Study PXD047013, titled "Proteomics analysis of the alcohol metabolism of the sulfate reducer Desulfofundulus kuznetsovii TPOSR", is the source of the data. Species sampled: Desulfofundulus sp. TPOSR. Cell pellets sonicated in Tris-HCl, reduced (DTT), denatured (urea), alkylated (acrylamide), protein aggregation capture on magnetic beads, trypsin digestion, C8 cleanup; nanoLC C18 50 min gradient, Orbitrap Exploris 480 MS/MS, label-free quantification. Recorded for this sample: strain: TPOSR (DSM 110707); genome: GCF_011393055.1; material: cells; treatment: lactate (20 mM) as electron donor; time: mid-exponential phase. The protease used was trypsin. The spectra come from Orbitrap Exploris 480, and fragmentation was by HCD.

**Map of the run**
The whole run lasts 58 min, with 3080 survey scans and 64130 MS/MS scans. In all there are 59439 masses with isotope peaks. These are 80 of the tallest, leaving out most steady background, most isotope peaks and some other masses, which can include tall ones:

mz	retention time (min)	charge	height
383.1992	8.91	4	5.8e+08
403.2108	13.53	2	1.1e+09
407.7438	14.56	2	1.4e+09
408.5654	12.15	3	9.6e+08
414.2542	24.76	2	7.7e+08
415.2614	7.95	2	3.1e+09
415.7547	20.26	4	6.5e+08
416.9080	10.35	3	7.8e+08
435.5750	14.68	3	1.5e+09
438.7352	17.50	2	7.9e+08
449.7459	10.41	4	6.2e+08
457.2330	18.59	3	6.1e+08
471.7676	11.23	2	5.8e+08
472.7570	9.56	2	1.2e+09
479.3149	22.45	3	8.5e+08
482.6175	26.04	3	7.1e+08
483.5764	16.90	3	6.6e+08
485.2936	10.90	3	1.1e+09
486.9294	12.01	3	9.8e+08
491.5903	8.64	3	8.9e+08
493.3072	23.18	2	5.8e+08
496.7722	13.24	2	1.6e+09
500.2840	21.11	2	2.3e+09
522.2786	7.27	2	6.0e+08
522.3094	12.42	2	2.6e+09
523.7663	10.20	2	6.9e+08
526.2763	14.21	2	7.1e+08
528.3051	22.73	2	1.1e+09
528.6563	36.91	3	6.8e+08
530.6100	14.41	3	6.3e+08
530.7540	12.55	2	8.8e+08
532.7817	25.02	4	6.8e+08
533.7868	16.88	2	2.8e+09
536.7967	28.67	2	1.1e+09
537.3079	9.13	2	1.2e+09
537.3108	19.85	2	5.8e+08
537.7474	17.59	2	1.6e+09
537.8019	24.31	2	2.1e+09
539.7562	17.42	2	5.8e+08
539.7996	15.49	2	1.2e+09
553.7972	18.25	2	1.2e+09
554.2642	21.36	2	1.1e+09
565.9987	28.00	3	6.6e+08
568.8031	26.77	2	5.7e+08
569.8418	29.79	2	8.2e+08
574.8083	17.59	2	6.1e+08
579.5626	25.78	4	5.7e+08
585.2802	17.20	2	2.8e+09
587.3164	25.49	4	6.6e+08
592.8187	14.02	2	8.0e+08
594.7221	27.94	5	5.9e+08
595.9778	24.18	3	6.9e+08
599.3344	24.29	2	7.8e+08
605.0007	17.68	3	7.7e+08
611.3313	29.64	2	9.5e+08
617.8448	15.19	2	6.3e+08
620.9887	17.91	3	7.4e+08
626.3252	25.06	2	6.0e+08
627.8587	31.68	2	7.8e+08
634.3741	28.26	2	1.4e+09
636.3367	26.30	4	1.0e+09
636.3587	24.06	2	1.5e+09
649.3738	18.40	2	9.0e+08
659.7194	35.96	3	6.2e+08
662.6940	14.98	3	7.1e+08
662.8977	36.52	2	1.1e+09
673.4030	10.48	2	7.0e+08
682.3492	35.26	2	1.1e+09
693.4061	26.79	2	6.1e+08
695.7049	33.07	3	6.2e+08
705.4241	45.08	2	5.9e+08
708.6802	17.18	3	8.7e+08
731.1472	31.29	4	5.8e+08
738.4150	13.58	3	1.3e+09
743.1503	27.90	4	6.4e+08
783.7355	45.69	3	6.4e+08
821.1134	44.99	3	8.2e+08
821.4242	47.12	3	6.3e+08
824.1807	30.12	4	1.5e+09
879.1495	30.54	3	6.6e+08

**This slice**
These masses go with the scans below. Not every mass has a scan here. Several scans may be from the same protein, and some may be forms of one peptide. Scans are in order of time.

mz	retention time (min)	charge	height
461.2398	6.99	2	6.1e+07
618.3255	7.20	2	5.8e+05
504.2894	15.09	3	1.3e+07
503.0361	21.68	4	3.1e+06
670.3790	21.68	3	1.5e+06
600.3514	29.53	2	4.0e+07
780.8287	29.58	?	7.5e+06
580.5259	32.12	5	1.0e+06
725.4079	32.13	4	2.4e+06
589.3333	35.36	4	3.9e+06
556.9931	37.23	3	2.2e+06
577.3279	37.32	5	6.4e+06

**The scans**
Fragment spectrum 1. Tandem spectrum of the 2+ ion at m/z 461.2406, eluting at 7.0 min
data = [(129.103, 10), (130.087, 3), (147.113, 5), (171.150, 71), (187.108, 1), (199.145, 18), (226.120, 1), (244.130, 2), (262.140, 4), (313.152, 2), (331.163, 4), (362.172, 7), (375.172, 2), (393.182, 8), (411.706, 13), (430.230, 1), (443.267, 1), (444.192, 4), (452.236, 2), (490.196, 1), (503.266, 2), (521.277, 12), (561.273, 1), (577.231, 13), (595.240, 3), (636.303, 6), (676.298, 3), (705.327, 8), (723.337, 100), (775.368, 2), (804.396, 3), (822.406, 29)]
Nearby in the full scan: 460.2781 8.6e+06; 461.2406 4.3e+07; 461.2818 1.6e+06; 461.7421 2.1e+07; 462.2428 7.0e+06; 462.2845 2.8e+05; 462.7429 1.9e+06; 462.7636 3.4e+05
Fragment matches: 147.113: y1, 262.140: y2, 393.182: y3, 521.277: y4, 636.303: y5, 723.337: y6, 362.172: y6 2+, 822.406: y7, 411.706: y7 2+, 199.145: b2, 775.368: b7, 129.103: y1-H2O, 130.087: y1-NH3, 244.130: y2-H2O, 375.172: y3-H2O, 503.266: y4-H2O, 705.327: y6-H2O, 804.396: y7-H2O, 171.150: a2, 452.236: precursor-H2O 2+, 187.108: VS internal, 313.152: SDK-H2O internal, 331.163: SDK internal, 430.230: VSDK internal, 490.196: DKMD internal
Best hit: VVSDKMDK [0.99]

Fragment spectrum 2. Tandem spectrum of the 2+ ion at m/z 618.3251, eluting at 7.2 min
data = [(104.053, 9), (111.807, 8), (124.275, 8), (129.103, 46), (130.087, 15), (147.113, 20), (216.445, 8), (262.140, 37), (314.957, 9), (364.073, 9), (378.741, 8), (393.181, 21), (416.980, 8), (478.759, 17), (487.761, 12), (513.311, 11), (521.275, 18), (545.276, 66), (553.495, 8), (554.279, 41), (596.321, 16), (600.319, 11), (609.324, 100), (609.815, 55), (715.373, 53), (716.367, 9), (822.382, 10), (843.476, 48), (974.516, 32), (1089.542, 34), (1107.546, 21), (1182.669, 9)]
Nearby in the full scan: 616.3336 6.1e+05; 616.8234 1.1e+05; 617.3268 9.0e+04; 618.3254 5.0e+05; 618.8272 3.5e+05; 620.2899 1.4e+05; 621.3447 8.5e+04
Against scan 1, the neutral mass is about 314.17 Da heavier. The peaks in common include that scan's y1, y2, y3 and y4. Shifted by that mass: scan 1's b2 to 513.311 (b5 here), b7 to 1089.542 (b10 here).
Fragment matches: 147.113: y1, 262.140: y2, 393.181: y3, 521.275: y4, 513.311: b5, 715.373: b7, 843.476: b8, 974.516: b9, 487.761: b9 2+, 1089.542: b10, 545.276: b10 2+, 129.103: y1-H2O, 130.087: y1-NH3, 478.759: b9-H2O 2+, 609.324: precursor-H2O 2+, 609.815: precursor-NH3 2+, 104.053: Imm-M
Best hit: TGRVVSDKMDK [0.99]

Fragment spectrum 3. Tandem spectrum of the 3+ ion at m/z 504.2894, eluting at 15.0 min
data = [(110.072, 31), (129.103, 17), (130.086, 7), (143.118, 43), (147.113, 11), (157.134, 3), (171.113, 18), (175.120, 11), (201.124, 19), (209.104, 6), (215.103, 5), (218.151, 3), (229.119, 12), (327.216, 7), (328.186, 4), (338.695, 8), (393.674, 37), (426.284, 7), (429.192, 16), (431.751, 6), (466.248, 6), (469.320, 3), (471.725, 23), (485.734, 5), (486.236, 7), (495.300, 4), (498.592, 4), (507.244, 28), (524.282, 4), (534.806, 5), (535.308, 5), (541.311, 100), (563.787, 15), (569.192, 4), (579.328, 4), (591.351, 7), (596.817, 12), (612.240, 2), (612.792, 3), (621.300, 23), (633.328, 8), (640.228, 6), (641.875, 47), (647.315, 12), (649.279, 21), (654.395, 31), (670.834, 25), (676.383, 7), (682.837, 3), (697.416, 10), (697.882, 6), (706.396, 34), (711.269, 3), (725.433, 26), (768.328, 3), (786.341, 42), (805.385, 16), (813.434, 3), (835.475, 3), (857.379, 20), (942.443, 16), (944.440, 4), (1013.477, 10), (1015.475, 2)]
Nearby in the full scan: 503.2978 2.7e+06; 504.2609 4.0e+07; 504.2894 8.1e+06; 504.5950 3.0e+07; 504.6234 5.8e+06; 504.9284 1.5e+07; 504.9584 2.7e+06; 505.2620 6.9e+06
Fragment matches: 175.120: y1, 466.248: y3, 579.328: y4, 676.383: y5, 338.695: y5 2+, 813.434: y6, 534.806: y8 2+, 591.351: y9 2+, 641.875: y10 2+, 706.396: y11 2+, 229.119: b2, 835.475: b7, 697.882: y11-NH3 2+, 201.124: a2, 110.072: Imm-H, 535.308: y8 2+ iso1
Best hit: VETLVRHPLYQR [0.99]

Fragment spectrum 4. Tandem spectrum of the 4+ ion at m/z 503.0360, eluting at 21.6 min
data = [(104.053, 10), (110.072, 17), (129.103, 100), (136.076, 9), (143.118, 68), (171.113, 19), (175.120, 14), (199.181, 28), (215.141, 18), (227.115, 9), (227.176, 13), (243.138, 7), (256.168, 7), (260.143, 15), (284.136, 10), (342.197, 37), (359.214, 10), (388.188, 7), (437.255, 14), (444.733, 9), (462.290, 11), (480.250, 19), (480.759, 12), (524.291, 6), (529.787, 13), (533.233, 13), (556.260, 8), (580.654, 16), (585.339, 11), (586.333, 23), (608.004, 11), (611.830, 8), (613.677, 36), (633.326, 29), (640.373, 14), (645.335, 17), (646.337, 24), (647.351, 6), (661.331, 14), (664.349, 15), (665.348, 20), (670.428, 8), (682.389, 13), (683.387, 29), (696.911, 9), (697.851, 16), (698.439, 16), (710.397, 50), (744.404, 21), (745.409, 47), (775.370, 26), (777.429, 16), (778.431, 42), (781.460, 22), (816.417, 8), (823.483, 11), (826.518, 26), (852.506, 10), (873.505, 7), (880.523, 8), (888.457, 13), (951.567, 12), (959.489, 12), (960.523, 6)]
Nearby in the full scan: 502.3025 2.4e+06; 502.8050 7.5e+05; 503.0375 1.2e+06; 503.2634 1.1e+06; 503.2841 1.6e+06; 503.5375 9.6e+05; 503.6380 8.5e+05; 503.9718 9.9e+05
Fragment matches: 175.120: y1, 533.233: y4, 661.331: y5, 775.370: y6, 388.188: y6 2+, 888.457: y7, 444.733: y7 2+, 959.489: y8, 480.250: y8 2+, 529.787: y9 2+, 580.654: y15 3+, 613.677: y16 3+, 171.113: b2, 852.506: b8, 951.567: b9, 143.118: a2
Best hit: GIVLREPSVVAINKENS[+27.9949]R [0.85]

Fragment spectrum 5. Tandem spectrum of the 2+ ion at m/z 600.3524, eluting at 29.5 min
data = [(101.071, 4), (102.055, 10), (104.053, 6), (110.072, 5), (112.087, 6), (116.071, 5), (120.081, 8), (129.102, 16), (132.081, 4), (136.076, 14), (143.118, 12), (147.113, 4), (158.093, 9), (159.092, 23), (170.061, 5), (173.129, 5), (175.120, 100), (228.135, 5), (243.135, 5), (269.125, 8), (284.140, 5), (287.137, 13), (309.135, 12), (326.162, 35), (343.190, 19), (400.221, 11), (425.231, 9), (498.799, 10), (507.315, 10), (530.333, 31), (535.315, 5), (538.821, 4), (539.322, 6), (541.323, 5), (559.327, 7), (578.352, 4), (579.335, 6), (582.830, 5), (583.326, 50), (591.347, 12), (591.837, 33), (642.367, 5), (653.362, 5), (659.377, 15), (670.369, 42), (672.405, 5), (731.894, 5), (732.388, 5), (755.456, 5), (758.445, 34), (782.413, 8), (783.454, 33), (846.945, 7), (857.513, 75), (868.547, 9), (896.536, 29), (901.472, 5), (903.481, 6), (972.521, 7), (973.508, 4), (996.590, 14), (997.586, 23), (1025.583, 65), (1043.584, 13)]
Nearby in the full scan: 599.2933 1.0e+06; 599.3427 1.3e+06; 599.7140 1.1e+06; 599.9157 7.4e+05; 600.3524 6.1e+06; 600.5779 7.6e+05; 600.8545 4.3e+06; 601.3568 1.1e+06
Fragment matches: 175.120: y1, 530.333: y4, 659.377: y5, 758.445: y6, 857.513: y7, 507.315: y8 2+, 343.190: b2, 541.323: b4, 670.369: b5, 783.454: b6, 896.536: b7, 1025.583: b8, 158.093: y1-NH3, 287.137: y2-NH3, 400.221: y3-NH3, 996.590: y8-NH3, 498.799: y8-NH3 2+, 326.162: b2-NH3, 425.231: b3-NH3, 755.456: a6, 868.547: a7, 997.586: a8, 591.347: precursor-H2O 2+, 591.837: precursor-NH3 2+, 243.135: EI internal, 102.055: Imm-E, 112.087: Imm-R-NH3, 159.092: Imm-W
Best hit: WRVVEILER [0.99]

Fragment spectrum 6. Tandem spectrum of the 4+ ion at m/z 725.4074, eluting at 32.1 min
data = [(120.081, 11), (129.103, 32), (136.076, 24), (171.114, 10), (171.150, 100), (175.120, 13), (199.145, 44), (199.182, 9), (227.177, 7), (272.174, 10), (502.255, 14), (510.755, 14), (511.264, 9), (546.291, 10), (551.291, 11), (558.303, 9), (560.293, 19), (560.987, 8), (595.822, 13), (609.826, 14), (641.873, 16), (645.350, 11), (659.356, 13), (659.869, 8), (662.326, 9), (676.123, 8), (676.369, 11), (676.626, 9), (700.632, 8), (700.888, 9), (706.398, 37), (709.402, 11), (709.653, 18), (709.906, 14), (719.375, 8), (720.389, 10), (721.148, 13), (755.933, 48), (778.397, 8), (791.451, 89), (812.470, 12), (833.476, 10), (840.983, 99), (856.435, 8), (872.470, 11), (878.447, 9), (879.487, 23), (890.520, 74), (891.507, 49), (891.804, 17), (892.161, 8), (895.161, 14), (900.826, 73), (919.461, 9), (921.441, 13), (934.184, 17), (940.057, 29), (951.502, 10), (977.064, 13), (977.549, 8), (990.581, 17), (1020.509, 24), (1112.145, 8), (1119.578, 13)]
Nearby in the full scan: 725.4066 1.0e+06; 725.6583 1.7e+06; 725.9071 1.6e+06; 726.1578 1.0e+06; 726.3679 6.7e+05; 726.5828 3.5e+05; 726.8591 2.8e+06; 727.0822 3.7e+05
Relative to scan 3, this peptide measures about 1387.75 Da heavier. Recurring here: scan 3's y1, y10 2+ and y11 2+.
Fragment matches: 175.120: y1, 641.873: y10 2+, 706.398: y11 2+, 755.933: y12 2+, 791.451: y13 2+, 840.983: y14 2+, 560.987: y14 3+, 890.520: y15 2+, 940.057: y16 2+, 990.581: y17 2+, 1112.145: y19 2+, 833.476: y21 3+, 900.826: y23 3+, 199.145: b2, 919.461: b8, 1020.509: b9, 510.755: b9 2+, 1119.578: b10, 560.293: b10 2+, 609.826: b11 2+, 659.356: b12 2+, 551.291: b10-H2O 2+, 171.150: a2, 709.402: precursor-CH4SO 4+, 721.148: precursor-NH3 4+, 171.114: VA internal, 136.076: Imm-Y, 709.653: precursor-CH4SO 4+ iso1, 709.906: precursor-CH4SO 4+ iso2
Best hit: VVSDKM[+15.9949]DKTVVVAVETLVRHPLYQR [0.99]

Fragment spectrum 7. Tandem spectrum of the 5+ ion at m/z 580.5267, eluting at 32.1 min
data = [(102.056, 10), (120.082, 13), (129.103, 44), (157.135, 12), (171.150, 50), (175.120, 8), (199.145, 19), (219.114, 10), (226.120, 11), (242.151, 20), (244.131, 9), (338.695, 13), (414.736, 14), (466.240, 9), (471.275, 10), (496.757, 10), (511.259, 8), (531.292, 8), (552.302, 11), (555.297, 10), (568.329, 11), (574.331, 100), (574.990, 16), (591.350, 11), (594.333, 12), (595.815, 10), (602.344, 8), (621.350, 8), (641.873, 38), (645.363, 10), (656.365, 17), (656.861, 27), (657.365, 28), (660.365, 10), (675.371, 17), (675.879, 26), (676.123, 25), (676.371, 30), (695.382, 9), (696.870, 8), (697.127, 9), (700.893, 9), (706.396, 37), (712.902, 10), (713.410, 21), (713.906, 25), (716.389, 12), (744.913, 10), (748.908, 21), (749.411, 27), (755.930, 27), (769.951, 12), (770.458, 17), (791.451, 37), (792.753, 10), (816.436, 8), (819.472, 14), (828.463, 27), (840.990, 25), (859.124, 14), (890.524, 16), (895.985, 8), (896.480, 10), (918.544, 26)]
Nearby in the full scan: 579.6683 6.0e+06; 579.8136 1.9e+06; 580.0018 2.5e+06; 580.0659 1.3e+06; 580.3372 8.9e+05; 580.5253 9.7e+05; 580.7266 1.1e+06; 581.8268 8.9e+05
Same neutral mass as scan 6, in a different charge state and at about the same time. Shared peaks include scan 6's b2, y1, y10 2+, y11 2+, y12 2+, y13 2+, y14 2+ and y15 2+.
Fragment matches: 175.120: y1, 466.240: y3, 676.371: y5, 338.695: y5 2+, 591.350: y9 2+, 641.873: y10 2+, 706.396: y11 2+, 755.930: y12 2+, 791.451: y13 2+, 840.990: y14 2+, 890.524: y15 2+, 199.145: b2, 171.150: a2, 102.056: Imm-E
Best hit: VVSDKM[+15.9949]DKTVVVAVETLVRHPLYQR [0.90]

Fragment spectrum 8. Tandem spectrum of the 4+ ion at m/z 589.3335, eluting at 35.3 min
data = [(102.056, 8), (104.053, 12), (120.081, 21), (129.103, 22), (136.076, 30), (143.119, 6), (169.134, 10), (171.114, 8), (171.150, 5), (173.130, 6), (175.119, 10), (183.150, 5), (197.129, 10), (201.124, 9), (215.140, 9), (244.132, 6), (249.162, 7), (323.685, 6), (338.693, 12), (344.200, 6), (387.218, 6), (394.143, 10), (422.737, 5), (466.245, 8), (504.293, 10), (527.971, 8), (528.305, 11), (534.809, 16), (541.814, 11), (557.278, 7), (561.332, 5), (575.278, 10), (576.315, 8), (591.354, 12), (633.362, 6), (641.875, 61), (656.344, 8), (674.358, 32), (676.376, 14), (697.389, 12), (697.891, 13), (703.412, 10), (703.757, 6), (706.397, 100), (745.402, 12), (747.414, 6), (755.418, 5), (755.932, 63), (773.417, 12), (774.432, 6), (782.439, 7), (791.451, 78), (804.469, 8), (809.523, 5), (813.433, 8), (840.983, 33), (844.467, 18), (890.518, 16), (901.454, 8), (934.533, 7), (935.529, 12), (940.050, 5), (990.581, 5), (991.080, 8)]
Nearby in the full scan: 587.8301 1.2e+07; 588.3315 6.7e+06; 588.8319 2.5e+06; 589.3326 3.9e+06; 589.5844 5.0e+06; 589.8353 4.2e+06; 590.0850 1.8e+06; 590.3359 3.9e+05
Relative to scan 3, the neutral mass is about 843.46 Da heavier. Shared peaks include that scan's y3, y5, y5 2+, y6, y8 2+, y9 2+, y10 2+ and y11 2+.
Fragment matches: 175.119: y1, 466.245: y3, 676.376: y5, 338.693: y5 2+, 813.433: y6, 534.809: y8 2+, 591.354: y9 2+, 641.875: y10 2+, 706.397: y11 2+, 755.932: y12 2+, 504.293: y12 3+, 791.451: y13 2+, 527.971: y13 3+, 840.983: y14 2+, 890.518: y15 2+, 940.050: y16 2+, 990.581: y17 2+, 703.412: y18 3+, 575.278: b5, 674.358: b6, 773.417: b7, 387.218: b7 2+, 844.467: b8, 422.737: b8 2+, 633.362: y10-NH3 2+, 697.389: y11-H2O 2+, 697.891: y11-NH3 2+, 747.414: y12-NH3 2+, 782.439: y13-H2O 2+, 557.278: b5-H2O, 656.344: b6-H2O, 755.418: b7-H2O, 143.119: VA-CO internal, 171.114: VA internal, 173.130: TV-CO internal, 197.129: TL-H2O internal, 201.124: TV internal, 215.140: TL internal, 244.132: DK internal, 102.056: Imm-E, 104.053: Imm-M, 136.076: Imm-Y, 528.305: y13 3+ iso1, 991.080: y17 2+ iso1
Best hit: MDKTVVVAVETLVRHPLYQR [0.99]

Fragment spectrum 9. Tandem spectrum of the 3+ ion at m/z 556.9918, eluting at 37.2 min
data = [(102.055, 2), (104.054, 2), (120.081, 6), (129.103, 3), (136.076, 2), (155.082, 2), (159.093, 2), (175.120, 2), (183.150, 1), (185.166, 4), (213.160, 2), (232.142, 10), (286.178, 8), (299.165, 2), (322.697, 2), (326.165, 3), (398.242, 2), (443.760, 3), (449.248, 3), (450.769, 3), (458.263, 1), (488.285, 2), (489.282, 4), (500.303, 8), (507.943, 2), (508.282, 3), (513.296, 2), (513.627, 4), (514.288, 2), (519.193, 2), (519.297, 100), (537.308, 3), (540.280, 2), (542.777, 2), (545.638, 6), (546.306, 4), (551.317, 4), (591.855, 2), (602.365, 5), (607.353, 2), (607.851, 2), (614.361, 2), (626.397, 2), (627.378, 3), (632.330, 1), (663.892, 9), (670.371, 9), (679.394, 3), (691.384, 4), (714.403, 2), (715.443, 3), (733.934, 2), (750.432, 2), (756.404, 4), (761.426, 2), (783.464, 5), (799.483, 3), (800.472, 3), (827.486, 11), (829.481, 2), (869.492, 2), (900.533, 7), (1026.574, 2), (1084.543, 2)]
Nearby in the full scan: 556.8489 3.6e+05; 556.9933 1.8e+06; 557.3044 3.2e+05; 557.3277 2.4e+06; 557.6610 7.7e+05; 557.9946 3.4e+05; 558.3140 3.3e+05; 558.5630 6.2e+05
Fragment matches: 488.285: y4, 322.697: y5 2+, 443.760: y7 2+, 500.303: y8 2+, 614.361: y10 2+, 663.892: y11 2+, 670.371: b5, 513.296: b8 2+, 691.384: b11 2+, 756.404: y6-NH3, 869.492: y7-NH3, 326.165: b2-NH3, 551.317: precursor-NH3 3+, 102.055: Imm-E, 159.093: Imm-W
Best hit: WRVVEILERAERI [0.99]

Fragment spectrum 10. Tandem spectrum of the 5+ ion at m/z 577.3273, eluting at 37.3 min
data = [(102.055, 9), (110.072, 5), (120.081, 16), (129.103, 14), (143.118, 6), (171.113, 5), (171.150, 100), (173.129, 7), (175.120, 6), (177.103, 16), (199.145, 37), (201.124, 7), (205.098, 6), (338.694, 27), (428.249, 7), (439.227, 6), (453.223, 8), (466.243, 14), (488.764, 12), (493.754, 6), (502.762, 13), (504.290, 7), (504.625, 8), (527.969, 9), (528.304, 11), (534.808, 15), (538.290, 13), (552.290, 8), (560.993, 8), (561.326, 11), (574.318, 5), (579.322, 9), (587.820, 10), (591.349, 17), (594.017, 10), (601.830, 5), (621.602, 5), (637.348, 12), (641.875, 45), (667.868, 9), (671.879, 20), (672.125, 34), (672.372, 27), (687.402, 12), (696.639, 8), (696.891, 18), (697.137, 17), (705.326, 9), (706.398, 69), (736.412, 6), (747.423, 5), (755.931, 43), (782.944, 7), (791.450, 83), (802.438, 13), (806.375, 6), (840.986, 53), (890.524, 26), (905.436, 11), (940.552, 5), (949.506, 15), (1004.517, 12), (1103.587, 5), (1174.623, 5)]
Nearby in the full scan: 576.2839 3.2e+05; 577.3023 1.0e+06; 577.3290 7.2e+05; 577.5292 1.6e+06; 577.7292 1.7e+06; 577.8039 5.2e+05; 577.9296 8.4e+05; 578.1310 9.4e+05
Compared with scan 7, the neutral mass is about 16.00 Da lighter. The peaks in common include that scan's y5 2+, y9 2+, y10 2+, y11 2+, y12 2+, y13 2+, y14 2+ and y15 2+.
Fragment matches: 175.120: y1, 466.243: y3, 579.322: y4, 338.694: y5 2+, 534.808: y8 2+, 591.349: y9 2+, 641.875: y10 2+, 428.249: y10 3+, 706.398: y11 2+, 755.931: y12 2+, 504.290: y12 3+, 791.450: y13 2+, 527.969: y13 3+, 840.986: y14 2+, 560.993: y14 3+, 890.524: y15 2+, 594.017: y15 3+, 199.145: b2, 1004.517: b9, 502.762: b9 2+, 1103.587: b10, 552.290: b10 2+, 601.830: b11 2+, 736.412: b14 2+, 747.423: y12-NH3 2+, 782.944: y13-NH3 2+, 493.754: b9-H2O 2+, 171.150: a2, 143.118: VA-CO internal, 171.113: VA internal, 173.129: TV-CO internal, 201.124: TV internal, 102.055: Imm-E, 110.072: Imm-H, 504.625: y12 3+ iso1, 528.304: y13 3+ iso1, 561.326: y14 3+ iso1
Best hit: VVSDKMDKTVVVAVETLVRHPLYQR [0.99]
Another precursor seems to contribute: GFFDINDVVK (2+, m/z 577.30): 205.098: b2, 574.318: y5, 687.402: y6, 802.438: y7, 949.506: y8

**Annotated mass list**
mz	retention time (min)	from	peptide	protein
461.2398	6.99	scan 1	VVSDKMDK	rpsQ
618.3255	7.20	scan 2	TGRVVSDKMDK	rpsQ
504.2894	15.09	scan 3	VETLVRHPLYQR	rpsQ
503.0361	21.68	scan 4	GIVLREPSVVAINKENS[+27.9949]R	a variant or close relative of mreB
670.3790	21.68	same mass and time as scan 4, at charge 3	GIVLREPSVVAINKENS[+27.9949]R	a variant or close relative of mreB
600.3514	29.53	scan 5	WRVVEILER	rpsQ
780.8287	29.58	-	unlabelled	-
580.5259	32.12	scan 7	VVSDKM[+15.9949]DKTVVVAVETLVRHPLYQR	rpsQ
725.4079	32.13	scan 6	VVSDKM[+15.9949]DKTVVVAVETLVRHPLYQR	rpsQ
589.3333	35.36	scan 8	MDKTVVVAVETLVRHPLYQR	rpsQ
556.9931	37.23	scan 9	WRVVEILERAERI	rpsQ
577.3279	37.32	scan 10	VVSDKMDKTVVVAVETLVRHPLYQR	rpsQ

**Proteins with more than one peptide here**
- Scans 1, 2, 3, 5, 6, 7, 8, 9 and 10: 7 peptides of Small ribosomal subunit protein uS17 (rpsQ, A0A1M6G8N6, Desulfofundulus thermosubterraneus). These scans cover residues 11-38 and 75-87 of its 87 residues.